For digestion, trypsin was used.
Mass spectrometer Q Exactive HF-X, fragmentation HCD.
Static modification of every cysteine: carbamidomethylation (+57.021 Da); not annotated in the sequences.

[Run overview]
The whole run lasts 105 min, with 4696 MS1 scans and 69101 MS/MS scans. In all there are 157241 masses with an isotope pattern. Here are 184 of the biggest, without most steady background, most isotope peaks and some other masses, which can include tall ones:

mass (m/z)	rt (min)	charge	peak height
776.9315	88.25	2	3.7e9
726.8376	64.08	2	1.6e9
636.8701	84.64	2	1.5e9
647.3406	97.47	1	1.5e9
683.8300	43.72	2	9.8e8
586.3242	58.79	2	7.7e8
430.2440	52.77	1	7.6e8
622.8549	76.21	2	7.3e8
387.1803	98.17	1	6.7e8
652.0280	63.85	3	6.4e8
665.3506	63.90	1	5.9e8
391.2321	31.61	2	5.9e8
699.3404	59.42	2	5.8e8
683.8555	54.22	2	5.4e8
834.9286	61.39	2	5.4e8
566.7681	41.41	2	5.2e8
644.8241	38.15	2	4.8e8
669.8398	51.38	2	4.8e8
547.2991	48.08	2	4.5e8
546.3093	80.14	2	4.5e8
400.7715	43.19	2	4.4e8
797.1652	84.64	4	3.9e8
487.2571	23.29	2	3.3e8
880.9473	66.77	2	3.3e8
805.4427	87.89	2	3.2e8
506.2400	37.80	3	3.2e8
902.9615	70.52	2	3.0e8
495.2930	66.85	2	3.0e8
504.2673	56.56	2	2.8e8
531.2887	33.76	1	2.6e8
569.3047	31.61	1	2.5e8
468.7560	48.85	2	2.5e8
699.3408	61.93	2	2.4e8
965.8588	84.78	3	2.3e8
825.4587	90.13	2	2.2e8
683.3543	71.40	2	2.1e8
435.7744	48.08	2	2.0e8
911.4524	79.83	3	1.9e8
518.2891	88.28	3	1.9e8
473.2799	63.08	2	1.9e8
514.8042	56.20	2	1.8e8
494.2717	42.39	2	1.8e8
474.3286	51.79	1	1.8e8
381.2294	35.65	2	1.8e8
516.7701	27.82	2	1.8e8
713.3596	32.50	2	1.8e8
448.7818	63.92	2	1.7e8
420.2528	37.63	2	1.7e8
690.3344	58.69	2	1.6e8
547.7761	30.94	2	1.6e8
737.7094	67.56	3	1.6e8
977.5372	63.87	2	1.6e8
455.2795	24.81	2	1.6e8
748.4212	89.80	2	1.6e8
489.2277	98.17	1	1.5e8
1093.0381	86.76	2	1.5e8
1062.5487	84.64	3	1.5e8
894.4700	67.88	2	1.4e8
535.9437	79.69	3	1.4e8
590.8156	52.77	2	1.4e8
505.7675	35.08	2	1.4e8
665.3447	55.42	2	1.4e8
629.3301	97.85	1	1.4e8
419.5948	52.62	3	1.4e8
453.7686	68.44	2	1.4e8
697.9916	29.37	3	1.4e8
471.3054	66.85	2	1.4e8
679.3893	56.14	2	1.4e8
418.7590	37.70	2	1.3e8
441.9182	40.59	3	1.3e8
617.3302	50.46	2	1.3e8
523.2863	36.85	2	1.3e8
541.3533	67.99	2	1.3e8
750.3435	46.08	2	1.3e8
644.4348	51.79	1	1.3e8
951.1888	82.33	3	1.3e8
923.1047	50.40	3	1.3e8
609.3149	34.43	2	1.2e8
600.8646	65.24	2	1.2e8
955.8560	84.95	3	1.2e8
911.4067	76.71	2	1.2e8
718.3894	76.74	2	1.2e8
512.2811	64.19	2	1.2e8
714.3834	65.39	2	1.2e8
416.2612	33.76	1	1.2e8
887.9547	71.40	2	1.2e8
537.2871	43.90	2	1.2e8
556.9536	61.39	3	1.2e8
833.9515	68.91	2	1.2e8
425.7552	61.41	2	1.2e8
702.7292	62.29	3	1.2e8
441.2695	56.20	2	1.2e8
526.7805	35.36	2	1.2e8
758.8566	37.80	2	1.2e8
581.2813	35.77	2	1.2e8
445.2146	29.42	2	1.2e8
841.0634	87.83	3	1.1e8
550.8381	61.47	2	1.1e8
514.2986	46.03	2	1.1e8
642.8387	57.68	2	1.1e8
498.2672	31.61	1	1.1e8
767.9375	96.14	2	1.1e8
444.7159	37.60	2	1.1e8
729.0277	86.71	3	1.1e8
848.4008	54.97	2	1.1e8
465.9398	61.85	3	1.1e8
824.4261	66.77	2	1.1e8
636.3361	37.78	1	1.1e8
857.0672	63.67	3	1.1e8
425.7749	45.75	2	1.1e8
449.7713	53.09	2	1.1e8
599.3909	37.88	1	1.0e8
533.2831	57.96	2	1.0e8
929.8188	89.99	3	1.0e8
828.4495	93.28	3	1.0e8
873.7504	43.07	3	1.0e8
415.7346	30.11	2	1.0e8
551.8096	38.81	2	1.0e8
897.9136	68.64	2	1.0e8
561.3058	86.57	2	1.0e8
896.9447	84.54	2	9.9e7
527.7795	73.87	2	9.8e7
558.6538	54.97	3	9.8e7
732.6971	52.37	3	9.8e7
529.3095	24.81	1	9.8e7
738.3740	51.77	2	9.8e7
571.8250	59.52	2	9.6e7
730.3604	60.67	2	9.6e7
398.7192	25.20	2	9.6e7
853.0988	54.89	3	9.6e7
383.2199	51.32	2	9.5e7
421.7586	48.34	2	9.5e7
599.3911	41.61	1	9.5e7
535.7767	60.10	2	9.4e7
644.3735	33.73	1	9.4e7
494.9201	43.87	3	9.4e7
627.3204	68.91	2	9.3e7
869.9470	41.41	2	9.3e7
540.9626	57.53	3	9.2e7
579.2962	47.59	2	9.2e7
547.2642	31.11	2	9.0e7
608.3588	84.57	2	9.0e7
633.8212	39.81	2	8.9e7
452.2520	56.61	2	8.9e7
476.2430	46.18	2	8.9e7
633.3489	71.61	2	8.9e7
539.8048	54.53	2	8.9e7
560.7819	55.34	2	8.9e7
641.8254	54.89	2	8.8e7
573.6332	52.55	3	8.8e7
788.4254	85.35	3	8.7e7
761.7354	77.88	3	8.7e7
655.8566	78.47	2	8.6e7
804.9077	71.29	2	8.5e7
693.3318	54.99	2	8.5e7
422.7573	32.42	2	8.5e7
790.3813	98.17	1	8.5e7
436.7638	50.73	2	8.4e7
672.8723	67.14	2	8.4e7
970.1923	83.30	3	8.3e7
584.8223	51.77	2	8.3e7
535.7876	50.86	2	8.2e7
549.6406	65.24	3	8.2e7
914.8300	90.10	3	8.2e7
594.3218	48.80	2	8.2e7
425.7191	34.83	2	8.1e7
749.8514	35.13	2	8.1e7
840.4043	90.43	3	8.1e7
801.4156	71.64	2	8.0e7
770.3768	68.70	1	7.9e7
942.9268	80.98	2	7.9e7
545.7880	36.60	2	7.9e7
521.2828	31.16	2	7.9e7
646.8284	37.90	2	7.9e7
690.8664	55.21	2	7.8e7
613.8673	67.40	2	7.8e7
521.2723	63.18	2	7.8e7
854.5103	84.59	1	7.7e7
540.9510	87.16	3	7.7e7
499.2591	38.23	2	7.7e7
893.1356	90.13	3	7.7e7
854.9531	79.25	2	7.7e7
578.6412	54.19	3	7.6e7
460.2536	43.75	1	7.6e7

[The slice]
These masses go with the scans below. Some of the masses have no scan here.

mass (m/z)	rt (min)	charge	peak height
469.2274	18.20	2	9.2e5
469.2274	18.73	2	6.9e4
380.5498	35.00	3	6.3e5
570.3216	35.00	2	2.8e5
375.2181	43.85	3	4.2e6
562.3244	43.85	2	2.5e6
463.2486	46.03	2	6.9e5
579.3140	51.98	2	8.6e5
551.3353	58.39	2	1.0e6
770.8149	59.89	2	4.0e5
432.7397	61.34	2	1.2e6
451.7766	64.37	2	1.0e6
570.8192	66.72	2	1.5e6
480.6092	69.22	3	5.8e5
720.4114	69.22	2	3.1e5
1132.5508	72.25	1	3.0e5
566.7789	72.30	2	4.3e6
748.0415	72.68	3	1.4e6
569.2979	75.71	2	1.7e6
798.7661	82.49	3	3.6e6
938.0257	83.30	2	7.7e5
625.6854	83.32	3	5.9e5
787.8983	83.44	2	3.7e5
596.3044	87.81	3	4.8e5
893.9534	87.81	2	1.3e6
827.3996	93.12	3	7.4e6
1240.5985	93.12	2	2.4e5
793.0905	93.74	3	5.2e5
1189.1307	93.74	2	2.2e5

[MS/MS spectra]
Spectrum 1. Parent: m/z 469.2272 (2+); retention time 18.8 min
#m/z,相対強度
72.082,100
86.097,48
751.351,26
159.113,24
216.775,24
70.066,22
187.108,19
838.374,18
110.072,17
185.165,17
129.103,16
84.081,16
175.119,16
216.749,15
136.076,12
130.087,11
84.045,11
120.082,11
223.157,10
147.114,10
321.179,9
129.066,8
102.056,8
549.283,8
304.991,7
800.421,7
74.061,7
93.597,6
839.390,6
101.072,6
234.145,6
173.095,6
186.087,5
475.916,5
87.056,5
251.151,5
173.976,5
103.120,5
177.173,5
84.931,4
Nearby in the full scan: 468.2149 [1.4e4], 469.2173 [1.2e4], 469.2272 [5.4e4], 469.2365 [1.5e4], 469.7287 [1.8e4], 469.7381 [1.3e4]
Proposed sequence: VSSDLDSSK, probability 99%
Labelled peaks: 147.114 y1+, 234.145 y2+, 321.179 y3+, 549.283 y5+, 751.351 y7+, 838.374 y8+, 187.108 b2+, 129.103 y1-H2O+, 130.087 y1-NH3+, 159.113 a2+, 72.082 immonium V, 84.081 immonium K-NH3, 86.097 immonium L/I

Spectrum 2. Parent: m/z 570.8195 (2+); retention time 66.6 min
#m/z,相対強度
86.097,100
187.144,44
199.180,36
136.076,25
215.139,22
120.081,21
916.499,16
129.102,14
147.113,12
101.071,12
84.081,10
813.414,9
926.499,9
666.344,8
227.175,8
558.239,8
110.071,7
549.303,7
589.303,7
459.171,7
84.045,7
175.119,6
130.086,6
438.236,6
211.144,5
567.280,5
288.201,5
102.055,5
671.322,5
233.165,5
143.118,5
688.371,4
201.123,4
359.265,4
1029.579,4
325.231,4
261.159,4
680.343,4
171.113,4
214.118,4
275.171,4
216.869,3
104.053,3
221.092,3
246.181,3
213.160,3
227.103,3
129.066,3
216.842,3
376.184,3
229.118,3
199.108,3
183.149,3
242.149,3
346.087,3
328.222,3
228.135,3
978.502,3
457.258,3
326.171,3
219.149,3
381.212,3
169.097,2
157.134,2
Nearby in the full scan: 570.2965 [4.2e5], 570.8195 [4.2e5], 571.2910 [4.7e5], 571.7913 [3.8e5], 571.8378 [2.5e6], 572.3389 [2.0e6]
Proposed sequence: TLLFVEYQK, probability 99%
Labelled peaks: 147.113 y1+, 275.171 y2+, 438.236 y3+, 567.280 y4+, 666.344 y5+, 813.414 y6+, 926.499 y7+, 215.139 b2+, 328.222 b3+, 129.102 y1-H2O+, 130.086 y1-NH3+, 187.144 a2+, 199.180 LL-CO internal, 201.123 VE-CO internal, 227.175 LL internal, 229.118 VE internal, 233.165 LF-CO internal, 261.159 LF internal, 376.184 FVE internal, 84.045 immonium E-H2O, 84.081 immonium K-NH3, 86.097 immonium L/I, 101.071 immonium Q, 102.055 immonium E, 120.081 immonium F, 136.076 immonium Y

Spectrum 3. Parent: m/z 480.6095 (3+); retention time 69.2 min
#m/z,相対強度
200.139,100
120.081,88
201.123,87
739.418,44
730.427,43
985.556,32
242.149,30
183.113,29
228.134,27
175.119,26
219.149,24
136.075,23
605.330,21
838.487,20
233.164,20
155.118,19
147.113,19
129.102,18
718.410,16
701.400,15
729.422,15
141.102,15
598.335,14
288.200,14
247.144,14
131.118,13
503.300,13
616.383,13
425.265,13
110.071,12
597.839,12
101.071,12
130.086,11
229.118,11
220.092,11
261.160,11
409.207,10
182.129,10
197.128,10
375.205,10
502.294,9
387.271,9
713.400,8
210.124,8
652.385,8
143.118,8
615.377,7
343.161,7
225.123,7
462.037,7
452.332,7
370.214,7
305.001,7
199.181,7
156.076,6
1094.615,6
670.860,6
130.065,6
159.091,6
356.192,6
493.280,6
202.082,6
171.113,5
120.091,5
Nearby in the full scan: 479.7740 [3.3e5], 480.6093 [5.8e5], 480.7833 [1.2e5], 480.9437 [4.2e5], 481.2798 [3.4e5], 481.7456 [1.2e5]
Proposed sequence: NIQVFVSNIHIR, probability 99%
Labelled peaks: 175.119 y1+, 288.200 y2+, 425.265 y3+, 652.385 y5+, 739.418 y6+, 370.214 y6++, 838.487 y7+, 985.556 y8+, 493.280 y8++, 228.134 b2+, 356.192 b3+, 701.400 b6+, 261.160 y4-NH3++, 597.839 y10-H2O++, 598.335 y10-NH3++, 210.124 b2-H2O+, 200.139 a2+, 202.082 SN internal, 219.149 VF-CO internal, 242.149 IQ internal, 247.144 VF internal, 101.071 immonium Q, 110.071 immonium H, 120.081 immonium F

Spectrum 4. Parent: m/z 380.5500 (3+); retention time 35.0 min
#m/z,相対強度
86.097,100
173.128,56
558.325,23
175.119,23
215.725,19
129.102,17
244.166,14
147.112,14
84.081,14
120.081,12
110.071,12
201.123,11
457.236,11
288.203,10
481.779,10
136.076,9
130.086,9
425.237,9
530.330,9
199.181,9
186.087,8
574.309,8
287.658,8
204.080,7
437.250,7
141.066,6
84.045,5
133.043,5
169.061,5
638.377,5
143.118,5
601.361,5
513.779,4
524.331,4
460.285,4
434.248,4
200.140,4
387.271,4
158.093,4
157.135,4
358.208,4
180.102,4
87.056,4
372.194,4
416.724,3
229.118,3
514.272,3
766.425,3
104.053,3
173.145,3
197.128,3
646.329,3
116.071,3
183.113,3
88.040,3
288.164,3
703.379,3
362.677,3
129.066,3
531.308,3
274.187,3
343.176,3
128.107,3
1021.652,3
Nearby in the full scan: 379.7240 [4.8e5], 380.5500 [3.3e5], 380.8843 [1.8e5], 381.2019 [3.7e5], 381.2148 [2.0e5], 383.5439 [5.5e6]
Proposed sequence: ILM[+15.9949]QNHVLR, probability 99%
Labelled peaks: 175.119 y1+, 288.203 y2+, 387.271 y3+, 524.331 y4+, 638.377 y5+, 766.425 y6+, 457.236 y7++, 513.779 y8++, 158.093 y1-NH3+, 425.237 y7-CH4SO++, 481.779 y8-CH4SO++, 199.181 a2+, 84.045 immonium Q-NH3, 86.097 immonium L/I, 87.056 immonium N, 104.053 immonium M, 110.071 immonium H

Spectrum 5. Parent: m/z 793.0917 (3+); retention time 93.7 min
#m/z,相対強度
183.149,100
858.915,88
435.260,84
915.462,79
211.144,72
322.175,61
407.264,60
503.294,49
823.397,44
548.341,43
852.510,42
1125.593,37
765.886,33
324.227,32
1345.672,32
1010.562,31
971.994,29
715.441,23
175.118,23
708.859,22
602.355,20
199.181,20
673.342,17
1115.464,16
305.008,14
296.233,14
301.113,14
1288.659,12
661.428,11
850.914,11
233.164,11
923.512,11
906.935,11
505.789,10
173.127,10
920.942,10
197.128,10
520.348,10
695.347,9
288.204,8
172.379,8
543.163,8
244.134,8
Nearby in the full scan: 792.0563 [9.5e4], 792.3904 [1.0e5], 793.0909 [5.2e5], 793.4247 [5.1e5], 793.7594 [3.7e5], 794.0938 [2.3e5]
Proposed sequence: [-17.0265]-QIPIIIADNAGYDSAHLVSQLR, probability 99%
Labelled peaks: 175.118 y1+, 288.204 y2+, 503.294 y4+, 602.355 y5+, 715.441 y6+, 852.510 y7+, 1010.562 y9+, 505.789 y9++, 1125.593 y10+, 1288.659 y11+, 1345.672 y12+, 673.342 y12++, 708.859 y13++, 765.886 y14++, 823.397 y15++, 858.915 y16++, 915.462 y17++, 971.994 y18++, 322.175 b3+, 435.260 b4+, 548.341 b5+, 661.428 b6+, 906.935 y17-NH3++, 197.128 a2+, 407.264 a4+, 520.348 a5+, 183.149 IP-CO internal, 211.144 IP internal, 301.113 ADN internal, 324.227 IPI internal

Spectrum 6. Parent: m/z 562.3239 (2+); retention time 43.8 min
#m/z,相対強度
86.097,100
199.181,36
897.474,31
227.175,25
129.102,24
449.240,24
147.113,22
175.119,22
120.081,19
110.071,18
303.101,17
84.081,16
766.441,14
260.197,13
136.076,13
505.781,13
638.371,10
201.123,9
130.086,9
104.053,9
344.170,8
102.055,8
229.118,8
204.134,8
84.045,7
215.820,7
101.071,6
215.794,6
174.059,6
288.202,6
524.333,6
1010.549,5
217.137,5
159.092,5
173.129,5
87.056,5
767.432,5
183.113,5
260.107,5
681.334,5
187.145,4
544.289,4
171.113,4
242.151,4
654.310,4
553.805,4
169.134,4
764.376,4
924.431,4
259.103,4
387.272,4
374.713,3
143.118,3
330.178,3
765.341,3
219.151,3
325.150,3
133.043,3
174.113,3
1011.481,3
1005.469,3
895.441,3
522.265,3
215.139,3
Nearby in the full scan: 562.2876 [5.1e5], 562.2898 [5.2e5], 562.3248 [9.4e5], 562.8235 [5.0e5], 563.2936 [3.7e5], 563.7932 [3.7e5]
Against scan 4, this peptide measures about 15.99 Da lighter. Shared peaks include that scan's y1+, y2+, y3+, y4+, y5+ and y6+. Moved by the same mass, divided by the ion's charge: that scan's y7++ to 449.240, y8++ to 505.781.
Proposed sequence: ILMQNHVLR, probability 99%
Labelled peaks: 175.119 y1+, 288.202 y2+, 387.272 y3+, 524.333 y4+, 638.371 y5+, 766.441 y6+, 897.474 y7+, 449.240 y7++, 1010.549 y8+, 505.781 y8++, 227.175 b2+, 199.181 a2+, 553.805 precursor-NH3++, 260.107 MQ internal, 84.045 immonium Q-NH3, 86.097 immonium L/I, 87.056 immonium N, 101.071 immonium Q, 104.053 immonium M, 110.071 immonium H

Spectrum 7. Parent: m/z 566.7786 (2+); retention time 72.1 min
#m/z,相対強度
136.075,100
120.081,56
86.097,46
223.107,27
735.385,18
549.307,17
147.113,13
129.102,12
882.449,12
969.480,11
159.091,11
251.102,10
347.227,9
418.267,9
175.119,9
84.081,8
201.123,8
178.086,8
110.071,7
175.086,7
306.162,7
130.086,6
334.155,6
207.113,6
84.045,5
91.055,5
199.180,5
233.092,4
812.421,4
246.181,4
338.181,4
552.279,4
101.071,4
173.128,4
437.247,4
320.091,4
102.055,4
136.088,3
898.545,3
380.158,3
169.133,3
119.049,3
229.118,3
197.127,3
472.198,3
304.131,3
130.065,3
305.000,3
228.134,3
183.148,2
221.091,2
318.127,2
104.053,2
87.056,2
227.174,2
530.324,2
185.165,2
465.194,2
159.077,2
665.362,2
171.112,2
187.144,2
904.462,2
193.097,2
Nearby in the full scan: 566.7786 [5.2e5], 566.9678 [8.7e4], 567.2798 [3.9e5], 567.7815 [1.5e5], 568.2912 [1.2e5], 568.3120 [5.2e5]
Proposed sequence: YSFWMATVK, probability 99%
Labelled peaks: 147.113 y1+, 246.181 y2+, 347.227 y3+, 418.267 y4+, 549.307 y5+, 735.385 y6+, 882.449 y7+, 969.480 y8+, 251.102 b2+, 129.102 y1-H2O+, 130.086 y1-NH3+, 201.123 y4-NH3++, 233.092 b2-H2O+, 380.158 b3-H2O+, 223.107 a2+, 304.131 MAT internal, 306.162 FW-CO internal, 318.127 WM internal, 334.155 FW internal, 465.194 FWM internal, 84.081 immonium K-NH3, 104.053 immonium M, 120.081 immonium F, 136.075 immonium Y, 159.091 immonium W

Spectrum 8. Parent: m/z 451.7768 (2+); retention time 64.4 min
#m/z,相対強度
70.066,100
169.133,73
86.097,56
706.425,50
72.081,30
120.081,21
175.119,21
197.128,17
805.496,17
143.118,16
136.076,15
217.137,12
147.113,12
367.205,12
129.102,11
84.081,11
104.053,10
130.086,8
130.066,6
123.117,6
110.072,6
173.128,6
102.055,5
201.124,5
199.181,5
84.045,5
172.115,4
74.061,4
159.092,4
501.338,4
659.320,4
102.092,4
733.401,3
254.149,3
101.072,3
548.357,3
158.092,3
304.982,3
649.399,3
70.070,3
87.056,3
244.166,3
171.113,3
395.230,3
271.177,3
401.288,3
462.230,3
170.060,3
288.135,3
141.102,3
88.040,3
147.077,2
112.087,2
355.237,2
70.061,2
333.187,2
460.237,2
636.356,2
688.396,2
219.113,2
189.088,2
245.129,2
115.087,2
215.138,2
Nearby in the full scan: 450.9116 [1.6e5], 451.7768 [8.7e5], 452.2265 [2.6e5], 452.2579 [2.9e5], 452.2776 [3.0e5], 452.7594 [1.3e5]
Proposed sequence: PVGTFLLR, probability 99%
Labelled peaks: 175.119 y1+, 401.288 y3+, 548.357 y4+, 649.399 y5+, 706.425 y6+, 805.496 y7+, 197.128 b2+, 254.149 b3+, 158.092 y1-NH3+, 271.177 y2-NH3+, 169.133 a2+, 70.066 immonium P, 72.081 immonium V, 74.061 immonium T, 86.097 immonium L/I, 112.087 immonium R-NH3, 120.081 immonium F

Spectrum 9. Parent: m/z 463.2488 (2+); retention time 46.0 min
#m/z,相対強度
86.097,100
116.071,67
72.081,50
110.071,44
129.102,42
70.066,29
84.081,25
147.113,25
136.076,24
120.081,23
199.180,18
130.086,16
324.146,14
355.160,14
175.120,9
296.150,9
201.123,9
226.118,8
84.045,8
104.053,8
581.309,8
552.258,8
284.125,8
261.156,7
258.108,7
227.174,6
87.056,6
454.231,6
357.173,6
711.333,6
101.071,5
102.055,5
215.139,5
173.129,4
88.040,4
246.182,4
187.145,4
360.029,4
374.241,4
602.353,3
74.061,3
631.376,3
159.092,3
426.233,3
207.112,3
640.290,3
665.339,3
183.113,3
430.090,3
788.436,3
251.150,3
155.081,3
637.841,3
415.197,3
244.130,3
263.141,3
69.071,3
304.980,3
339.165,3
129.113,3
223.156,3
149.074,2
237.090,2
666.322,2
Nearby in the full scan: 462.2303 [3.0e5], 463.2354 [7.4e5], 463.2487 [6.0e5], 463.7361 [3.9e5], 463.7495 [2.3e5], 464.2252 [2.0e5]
Proposed sequence: HWLDLNK, probability 98%
Labelled peaks: 147.113 y1+, 261.156 y2+, 374.241 y3+, 602.353 y5+, 788.436 y6+, 324.146 b2+, 552.258 b4+, 665.339 b5+, 129.102 y1-H2O+, 130.086 y1-NH3+, 244.130 y2-NH3+, 296.150 a2+, 415.197 WLD internal, 84.081 immonium K-NH3, 86.097 immonium L/I, 87.056 immonium N, 88.040 immonium D, 110.071 immonium H, 159.092 immonium W

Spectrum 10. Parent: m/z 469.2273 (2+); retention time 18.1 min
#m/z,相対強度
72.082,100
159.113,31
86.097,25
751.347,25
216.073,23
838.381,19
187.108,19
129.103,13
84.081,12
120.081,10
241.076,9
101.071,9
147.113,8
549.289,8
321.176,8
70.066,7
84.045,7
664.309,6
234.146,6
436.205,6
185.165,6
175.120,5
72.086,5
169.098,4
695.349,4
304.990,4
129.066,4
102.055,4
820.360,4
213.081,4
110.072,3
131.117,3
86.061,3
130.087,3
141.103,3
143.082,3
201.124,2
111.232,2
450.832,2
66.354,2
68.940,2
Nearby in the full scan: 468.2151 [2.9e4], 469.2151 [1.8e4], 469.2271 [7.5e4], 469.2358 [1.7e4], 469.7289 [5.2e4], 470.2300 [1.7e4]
Same precursor as scan 1. Shared peaks include scan 1's b2+, y1+, y2+, y3+, y5+, y7+ and y8+.
Proposed sequence: VSSDLDSSK, probability 99%
Labelled peaks: 147.113 y1+, 234.146 y2+, 321.176 y3+, 436.205 y4+, 549.289 y5+, 751.347 y7+, 838.381 y8+, 187.108 b2+, 129.103 y1-H2O+, 130.087 y1-NH3+, 169.098 b2-H2O+, 159.113 a2+, 72.082 immonium V, 84.081 immonium K-NH3, 86.097 immonium L/I

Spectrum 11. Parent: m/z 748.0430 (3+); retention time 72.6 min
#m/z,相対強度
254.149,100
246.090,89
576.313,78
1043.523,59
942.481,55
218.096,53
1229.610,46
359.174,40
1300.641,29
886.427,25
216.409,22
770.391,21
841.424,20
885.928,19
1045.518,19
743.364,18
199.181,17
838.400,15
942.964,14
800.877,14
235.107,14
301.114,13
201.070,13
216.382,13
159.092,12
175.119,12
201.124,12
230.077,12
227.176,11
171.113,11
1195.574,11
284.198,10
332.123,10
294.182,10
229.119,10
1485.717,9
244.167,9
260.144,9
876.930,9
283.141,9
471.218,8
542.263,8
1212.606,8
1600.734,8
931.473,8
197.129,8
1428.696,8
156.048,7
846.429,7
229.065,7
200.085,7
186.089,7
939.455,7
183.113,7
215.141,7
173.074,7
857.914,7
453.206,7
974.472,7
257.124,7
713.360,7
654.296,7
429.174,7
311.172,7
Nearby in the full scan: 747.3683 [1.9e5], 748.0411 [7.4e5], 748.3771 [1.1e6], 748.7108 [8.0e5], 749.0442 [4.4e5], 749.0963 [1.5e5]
Proposed sequence: unknown

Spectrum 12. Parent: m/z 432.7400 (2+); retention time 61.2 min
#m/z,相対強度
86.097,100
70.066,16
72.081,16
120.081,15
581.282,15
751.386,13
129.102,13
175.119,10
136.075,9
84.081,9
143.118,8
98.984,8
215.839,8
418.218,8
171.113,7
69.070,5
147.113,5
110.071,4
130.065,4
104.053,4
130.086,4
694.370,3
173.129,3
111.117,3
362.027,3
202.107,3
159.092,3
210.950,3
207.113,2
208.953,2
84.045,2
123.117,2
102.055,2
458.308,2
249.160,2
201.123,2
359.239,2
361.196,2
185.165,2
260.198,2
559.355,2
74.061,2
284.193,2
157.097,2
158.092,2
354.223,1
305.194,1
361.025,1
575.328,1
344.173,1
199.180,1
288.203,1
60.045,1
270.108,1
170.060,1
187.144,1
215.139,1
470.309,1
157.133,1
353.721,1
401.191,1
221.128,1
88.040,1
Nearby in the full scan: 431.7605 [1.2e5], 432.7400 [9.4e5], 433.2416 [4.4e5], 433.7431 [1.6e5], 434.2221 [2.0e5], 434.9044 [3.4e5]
Proposed sequence: IGIYGWR, probability 99%
Labelled peaks: 175.119 y1+, 361.196 y2+, 418.218 y3+, 581.282 y4+, 694.370 y5+, 751.386 y6+, 171.113 b2+, 284.193 b3+, 158.092 y1-NH3+, 344.173 y2-NH3+, 401.191 y3-NH3+, 143.118 a2+, 86.097 immonium L/I, 136.075 immonium Y, 159.092 immonium W

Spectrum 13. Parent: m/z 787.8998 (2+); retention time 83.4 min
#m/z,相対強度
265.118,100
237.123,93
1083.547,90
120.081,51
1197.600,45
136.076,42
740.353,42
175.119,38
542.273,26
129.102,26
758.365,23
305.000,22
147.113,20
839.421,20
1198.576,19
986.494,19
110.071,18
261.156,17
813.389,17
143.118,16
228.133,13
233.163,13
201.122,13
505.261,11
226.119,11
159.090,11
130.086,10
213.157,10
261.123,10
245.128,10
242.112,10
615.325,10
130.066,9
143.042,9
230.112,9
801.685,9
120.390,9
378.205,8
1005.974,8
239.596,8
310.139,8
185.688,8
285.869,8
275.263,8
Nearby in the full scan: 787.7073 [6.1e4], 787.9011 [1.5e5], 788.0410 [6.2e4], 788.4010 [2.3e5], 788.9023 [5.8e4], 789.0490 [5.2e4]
Proposed sequence: TYINPFVTFTESR, probability 95%
Labelled peaks: 175.119 y1+, 740.353 y6+, 839.421 y7+, 986.494 y8+, 542.273 y9++, 1197.600 y10+, 265.118 b2+, 378.205 b3+, 1083.547 b9+, 245.128 y2-NH3+, 237.123 a2+, 201.122 VT internal, 228.133 IN internal, 120.081 immonium F, 136.076 immonium Y

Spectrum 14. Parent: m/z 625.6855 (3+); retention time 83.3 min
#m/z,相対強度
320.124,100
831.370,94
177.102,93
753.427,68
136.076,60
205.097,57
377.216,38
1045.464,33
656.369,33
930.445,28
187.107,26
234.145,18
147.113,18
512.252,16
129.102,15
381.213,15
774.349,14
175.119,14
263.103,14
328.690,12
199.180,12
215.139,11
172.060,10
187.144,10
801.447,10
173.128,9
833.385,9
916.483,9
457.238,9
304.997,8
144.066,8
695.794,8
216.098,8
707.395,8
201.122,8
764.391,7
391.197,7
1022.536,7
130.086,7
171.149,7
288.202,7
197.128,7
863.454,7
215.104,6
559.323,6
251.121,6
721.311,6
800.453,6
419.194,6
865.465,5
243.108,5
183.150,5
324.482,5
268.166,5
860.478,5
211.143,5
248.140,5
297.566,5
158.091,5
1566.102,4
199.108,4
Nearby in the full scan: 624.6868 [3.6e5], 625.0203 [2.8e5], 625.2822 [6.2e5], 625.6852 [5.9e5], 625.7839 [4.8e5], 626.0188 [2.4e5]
Proposed sequence: ITNQILYLYPPVEGVR, probability 90%
Labelled peaks: 175.119 y1+, 559.323 y5+, 656.369 y6+, 328.690 y6++, 753.427 y7+, 377.216 y7++, 916.483 y8+, 215.139 b2+, 457.238 b4+, 158.091 y1-NH3+, 197.128 b2-H2O+, 187.144 a2+, 136.076 immonium Y

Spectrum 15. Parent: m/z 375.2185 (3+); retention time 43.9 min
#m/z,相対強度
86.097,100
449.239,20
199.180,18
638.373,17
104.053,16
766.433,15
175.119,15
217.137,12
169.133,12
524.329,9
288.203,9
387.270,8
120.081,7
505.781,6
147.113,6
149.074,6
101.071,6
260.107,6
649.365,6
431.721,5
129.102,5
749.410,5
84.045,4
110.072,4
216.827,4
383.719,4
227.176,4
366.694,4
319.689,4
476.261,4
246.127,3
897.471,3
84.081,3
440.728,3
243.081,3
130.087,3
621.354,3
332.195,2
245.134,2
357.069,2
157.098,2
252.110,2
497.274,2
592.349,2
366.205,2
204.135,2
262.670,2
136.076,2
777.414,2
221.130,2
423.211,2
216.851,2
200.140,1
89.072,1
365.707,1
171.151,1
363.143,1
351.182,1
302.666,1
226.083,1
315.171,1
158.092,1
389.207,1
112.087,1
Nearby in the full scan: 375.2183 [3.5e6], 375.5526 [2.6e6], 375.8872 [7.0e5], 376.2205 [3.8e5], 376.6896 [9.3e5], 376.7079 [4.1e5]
Same neutral mass as scan 6, at another charge and at about the same time. The peaks in common include scan 6's y2+, y3+, y4+, y5+, y6+, y7+, y7++ and y8++.
Proposed sequence: ILMQNHVLR, probability 99%
Labelled peaks: 175.119 y1+, 288.203 y2+, 387.270 y3+, 524.329 y4+, 262.670 y4++, 638.373 y5+, 319.689 y5++, 766.433 y6+, 383.719 y6++, 897.471 y7+, 449.239 y7++, 505.781 y8++, 227.176 b2+, 158.092 y1-NH3+, 749.410 y6-NH3+, 440.728 y7-NH3++, 199.180 a2+, 217.137 LM-CO internal, 245.134 LM internal, 252.110 NH internal, 260.107 MQ internal, 84.045 immonium Q-NH3, 86.097 immonium L/I, 101.071 immonium Q, 104.053 immonium M, 110.072 immonium H, 112.087 immonium R-NH3

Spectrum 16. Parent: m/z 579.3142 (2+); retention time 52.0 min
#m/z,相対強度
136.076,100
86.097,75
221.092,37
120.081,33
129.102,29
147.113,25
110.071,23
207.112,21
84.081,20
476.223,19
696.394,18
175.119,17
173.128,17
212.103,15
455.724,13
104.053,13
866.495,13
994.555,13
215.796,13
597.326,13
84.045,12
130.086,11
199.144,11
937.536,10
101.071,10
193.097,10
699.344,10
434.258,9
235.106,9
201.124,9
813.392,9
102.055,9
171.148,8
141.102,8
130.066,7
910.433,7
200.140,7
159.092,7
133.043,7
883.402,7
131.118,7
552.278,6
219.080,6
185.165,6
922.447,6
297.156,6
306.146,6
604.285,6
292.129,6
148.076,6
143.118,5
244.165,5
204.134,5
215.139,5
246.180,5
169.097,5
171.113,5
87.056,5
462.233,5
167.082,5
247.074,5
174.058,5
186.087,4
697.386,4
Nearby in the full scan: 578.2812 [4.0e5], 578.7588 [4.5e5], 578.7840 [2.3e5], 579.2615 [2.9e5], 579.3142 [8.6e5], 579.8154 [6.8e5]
Proposed sequence: YGAGLVYTSVK, probability 99%
Labelled peaks: 147.113 y1+, 246.180 y2+, 434.258 y4+, 597.326 y5+, 696.394 y6+, 866.495 y8+, 937.536 y9+, 994.555 y10+, 221.092 b2+, 292.129 b3+, 462.233 b5+, 129.102 y1-H2O+, 130.086 y1-NH3+, 193.097 a2+, 143.118 GL-CO internal, 171.113 GL internal, 186.087 GAG internal, 84.081 immonium K-NH3, 86.097 immonium L/I, 136.076 immonium Y

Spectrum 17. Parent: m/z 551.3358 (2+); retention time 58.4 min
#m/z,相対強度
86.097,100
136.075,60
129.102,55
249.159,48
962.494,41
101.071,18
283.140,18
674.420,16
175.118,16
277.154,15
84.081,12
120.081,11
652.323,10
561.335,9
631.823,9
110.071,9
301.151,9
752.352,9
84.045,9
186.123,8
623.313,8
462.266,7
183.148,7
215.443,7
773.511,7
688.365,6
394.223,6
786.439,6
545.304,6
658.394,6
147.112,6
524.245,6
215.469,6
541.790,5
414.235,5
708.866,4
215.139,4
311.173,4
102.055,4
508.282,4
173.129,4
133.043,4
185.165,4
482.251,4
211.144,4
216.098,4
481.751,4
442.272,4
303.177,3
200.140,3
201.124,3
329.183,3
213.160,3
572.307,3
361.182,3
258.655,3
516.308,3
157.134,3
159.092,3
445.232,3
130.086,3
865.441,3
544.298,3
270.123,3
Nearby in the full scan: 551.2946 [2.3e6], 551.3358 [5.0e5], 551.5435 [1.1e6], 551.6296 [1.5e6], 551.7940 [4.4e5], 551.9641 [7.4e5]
Proposed sequence: LSQVLVSSLR, probability 99%
Labelled peaks: 175.118 y1+, 462.266 y4+, 561.335 y5+, 674.420 y6+, 201.124 b2+, 329.183 b3+, 442.272 y8-H2O++, 311.173 b3-H2O+, 173.129 a2+, 84.045 immonium Q-NH3, 86.097 immonium L/I, 101.071 immonium Q

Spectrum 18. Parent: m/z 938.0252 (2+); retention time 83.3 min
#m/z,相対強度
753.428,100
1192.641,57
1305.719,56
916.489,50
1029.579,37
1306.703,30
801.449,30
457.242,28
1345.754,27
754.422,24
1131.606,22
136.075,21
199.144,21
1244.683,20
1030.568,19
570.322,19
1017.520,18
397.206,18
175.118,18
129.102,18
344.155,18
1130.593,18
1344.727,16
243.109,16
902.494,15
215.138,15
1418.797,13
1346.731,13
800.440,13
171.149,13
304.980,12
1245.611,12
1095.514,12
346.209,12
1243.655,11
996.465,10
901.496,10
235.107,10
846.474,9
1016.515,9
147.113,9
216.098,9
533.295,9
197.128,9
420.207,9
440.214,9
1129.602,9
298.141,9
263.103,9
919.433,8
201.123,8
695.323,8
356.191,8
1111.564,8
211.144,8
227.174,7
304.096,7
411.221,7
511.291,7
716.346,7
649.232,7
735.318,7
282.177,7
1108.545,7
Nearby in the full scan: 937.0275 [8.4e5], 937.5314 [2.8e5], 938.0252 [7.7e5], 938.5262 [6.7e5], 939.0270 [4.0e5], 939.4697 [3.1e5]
Same neutral mass as scan 14, at another charge and at about the same time. Shared peaks include that scan's b2+, b4+, y1+, y7+ and y8+.
Proposed sequence: ITNQILYLYPPVEGVR, probability 99%
Labelled peaks: 175.118 y1+, 753.428 y7+, 916.489 y8+, 1029.579 y9+, 1192.641 y10+, 1305.719 y11+, 1418.797 y12+, 215.138 b2+, 457.242 b4+, 570.322 b5+, 846.474 b7+, 197.128 b2-H2O+, 440.214 b4-NH3+, 216.098 TN internal, 227.174 IL internal, 243.109 NQ internal, 344.155 TNQ internal, 356.191 NQI internal, 136.075 immonium Y

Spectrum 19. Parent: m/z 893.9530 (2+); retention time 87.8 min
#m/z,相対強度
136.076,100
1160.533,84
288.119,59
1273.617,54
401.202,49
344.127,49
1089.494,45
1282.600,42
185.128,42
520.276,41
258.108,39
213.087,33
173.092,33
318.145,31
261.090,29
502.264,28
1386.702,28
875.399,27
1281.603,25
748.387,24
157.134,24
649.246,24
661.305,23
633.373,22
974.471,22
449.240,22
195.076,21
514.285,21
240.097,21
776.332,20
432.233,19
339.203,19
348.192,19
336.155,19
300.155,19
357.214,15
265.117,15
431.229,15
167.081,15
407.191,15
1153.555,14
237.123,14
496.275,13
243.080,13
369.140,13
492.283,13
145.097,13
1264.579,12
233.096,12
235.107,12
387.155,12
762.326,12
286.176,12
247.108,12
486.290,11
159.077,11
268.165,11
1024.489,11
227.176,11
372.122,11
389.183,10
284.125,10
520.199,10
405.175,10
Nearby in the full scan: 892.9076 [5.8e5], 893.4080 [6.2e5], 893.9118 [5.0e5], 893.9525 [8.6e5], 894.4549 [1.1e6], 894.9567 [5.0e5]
Proposed sequence: TGEILLADVVDNDAWR, probability 99%
Labelled peaks: 432.233 y3+, 661.305 y5+, 776.332 y6+, 875.399 y7+, 974.471 y8+, 1089.494 y9+, 1160.533 y10+, 1273.617 y11+, 1386.702 y12+, 159.077 b2+, 288.119 b3+, 401.202 b4+, 514.285 b5+, 496.275 b5-H2O+, 486.290 a5+, 300.155 GEI internal

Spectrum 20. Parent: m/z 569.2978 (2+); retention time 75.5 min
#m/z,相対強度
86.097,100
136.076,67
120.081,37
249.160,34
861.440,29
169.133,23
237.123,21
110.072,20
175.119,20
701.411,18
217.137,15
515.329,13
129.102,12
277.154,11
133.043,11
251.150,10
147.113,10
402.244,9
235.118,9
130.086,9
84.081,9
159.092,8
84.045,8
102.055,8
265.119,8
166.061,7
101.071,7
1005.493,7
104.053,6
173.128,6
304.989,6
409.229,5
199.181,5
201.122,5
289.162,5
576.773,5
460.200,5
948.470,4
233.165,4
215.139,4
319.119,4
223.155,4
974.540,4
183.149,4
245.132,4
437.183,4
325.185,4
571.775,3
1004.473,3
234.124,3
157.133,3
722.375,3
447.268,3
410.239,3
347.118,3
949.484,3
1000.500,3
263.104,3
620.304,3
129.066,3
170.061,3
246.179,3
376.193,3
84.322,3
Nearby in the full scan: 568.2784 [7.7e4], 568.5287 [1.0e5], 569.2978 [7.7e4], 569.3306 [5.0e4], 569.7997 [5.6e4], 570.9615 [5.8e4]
Proposed sequence: YLCWLLNR, probability 99%
Labelled peaks: 175.119 y1+, 289.162 y2+, 402.244 y3+, 515.329 y4+, 701.411 y5+, 861.440 y6+, 277.154 b2+, 437.183 b3+, 249.160 a2+, 347.118 CW internal, 460.200 LCW internal, 86.097 immonium L/I, 133.043 immonium C(cam), 136.076 immonium Y, 159.092 immonium W

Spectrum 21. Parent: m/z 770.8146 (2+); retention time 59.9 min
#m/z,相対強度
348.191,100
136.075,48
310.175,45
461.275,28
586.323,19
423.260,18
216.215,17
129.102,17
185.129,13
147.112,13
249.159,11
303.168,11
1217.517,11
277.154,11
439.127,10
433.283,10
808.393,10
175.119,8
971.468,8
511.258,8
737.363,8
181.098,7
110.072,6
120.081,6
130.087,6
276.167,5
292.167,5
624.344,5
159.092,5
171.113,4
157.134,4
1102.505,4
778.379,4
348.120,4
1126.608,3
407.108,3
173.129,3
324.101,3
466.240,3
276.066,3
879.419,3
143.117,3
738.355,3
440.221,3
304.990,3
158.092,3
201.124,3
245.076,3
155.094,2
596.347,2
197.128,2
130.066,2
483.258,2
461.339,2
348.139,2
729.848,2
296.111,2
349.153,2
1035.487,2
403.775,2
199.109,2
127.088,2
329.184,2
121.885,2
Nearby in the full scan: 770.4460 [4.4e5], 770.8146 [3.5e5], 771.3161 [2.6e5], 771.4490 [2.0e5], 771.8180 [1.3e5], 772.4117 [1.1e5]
Proposed sequence: YCDMYAAFQDTR, probability 99%
Labelled peaks: 175.119 y1+, 276.167 y2+, 737.363 y6+, 808.393 y7+, 971.468 y8+, 1102.505 y9+, 1217.517 y10+, 324.101 b2+, 439.127 b3+, 158.092 y1-NH3+, 296.111 a2+, 407.108 CDM internal, 120.081 immonium F, 136.075 immonium Y

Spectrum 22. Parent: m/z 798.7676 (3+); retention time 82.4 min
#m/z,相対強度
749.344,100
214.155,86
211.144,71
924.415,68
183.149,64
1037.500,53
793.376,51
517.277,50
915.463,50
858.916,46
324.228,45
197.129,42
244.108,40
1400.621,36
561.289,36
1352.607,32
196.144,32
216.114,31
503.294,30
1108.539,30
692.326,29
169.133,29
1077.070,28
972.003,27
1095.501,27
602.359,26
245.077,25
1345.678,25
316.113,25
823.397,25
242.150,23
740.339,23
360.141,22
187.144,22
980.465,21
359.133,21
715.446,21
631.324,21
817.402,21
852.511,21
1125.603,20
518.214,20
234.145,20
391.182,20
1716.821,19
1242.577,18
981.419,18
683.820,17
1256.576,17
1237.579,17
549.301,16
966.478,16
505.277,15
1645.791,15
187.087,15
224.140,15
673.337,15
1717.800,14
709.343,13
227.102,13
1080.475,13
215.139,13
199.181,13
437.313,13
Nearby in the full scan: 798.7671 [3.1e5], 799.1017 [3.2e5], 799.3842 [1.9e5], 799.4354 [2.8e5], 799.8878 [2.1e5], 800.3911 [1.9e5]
Relative to scan 5, the neutral mass is about 17.03 Da heavier. Recurring here: scan 5's y7+, y10+, y12+, y12++, y15++, y16++, y17++ and y18++.
Proposed sequence: QIPIIIADNAGYDSAHLVSQLR, probability 99%
Labelled peaks: 503.294 y4+, 602.359 y5+, 715.446 y6+, 852.511 y7+, 1125.603 y10+, 1345.678 y12+, 673.337 y12++, 1645.791 y15+, 823.397 y15++, 1716.821 y16+, 858.916 y16++, 915.463 y17++, 972.003 y18++, 1077.070 y20++, 242.150 b2+, 224.140 b2-H2O+, 214.155 a2+, 324.228 IPI internal, 437.313 IPII internal

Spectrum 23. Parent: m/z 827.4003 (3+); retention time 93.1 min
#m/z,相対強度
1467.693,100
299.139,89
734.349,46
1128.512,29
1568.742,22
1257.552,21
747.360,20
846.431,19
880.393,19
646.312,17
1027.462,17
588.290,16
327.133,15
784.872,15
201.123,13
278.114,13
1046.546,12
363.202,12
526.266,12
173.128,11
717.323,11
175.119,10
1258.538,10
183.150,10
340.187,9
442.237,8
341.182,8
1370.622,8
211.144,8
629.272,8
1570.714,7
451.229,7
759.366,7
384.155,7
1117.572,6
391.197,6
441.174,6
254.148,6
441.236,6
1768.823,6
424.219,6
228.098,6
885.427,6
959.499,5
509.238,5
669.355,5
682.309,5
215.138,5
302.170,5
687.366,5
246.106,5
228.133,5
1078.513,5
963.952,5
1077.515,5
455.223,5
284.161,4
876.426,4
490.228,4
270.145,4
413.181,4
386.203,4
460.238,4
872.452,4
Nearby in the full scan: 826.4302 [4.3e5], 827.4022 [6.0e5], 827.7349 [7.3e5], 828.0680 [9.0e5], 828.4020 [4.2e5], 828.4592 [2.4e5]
Proposed sequence: YYGGLSASLTPLETFYEHFER, probability 99%
Labelled peaks: 175.119 y1+, 451.229 y3+, 588.290 y4+, 717.323 y5+, 880.393 y6+, 1027.462 y7+, 1128.512 y8+, 1257.552 y9+, 629.272 y9++, 1370.622 y10+, 1467.693 y11+, 734.349 y11++, 1568.742 y12+, 784.872 y12++, 1768.823 y14+, 963.952 y16++, 1077.515 y19++, 327.133 b2+, 384.155 b3+, 441.174 b4+, 876.426 y14-NH3++, 299.139 a2+, 413.181 a4+, 173.128 LS-CO internal, 183.150 PL-CO internal, 201.123 LS internal, 211.144 PL internal, 215.138 LT internal, 228.098 SAS-H2O internal, 228.133 GGL internal, 246.106 SAS internal, 278.114 YGG internal, 284.161 SLT-H2O internal, 302.170 SLT internal, 340.187 PLE internal, 391.197 YGGL internal, 441.236 TPLE internal

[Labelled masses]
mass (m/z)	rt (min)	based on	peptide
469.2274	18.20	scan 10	VSSDLDSSK
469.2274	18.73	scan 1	VSSDLDSSK
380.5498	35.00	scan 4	ILM[+15.9949]QNHVLR
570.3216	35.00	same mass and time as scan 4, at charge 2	ILM[+15.9949]QNHVLR
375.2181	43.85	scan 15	ILMQNHVLR
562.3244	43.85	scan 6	ILMQNHVLR
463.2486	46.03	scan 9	HWLDLNK
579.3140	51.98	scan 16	YGAGLVYTSVK
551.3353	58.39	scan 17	LSQVLVSSLR
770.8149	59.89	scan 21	YCDMYAAFQDTR
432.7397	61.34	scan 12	IGIYGWR
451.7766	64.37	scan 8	PVGTFLLR
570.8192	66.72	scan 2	TLLFVEYQK
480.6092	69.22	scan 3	NIQVFVSNIHIR
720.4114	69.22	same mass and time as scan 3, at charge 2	NIQVFVSNIHIR
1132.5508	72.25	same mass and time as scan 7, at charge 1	YSFWMATVK
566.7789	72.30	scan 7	YSFWMATVK
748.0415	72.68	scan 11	not assigned
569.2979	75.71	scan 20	YLCWLLNR
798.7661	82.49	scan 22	QIPIIIADNAGYDSAHLVSQLR
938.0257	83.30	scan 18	ITNQILYLYPPVEGVR
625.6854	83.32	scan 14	ITNQILYLYPPVEGVR
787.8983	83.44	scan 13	TYINPFVTFTESR
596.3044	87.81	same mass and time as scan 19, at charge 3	TGEILLADVVDNDAWR
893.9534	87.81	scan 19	TGEILLADVVDNDAWR
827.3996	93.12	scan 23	YYGGLSASLTPLETFYEHFER
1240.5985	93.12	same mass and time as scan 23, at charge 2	YYGGLSASLTPLETFYEHFER
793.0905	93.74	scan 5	[-17.0265]-QIPIIIADNAGYDSAHLVSQLR
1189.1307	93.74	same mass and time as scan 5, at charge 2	[-17.0265]-QIPIIIADNAGYDSAHLVSQLR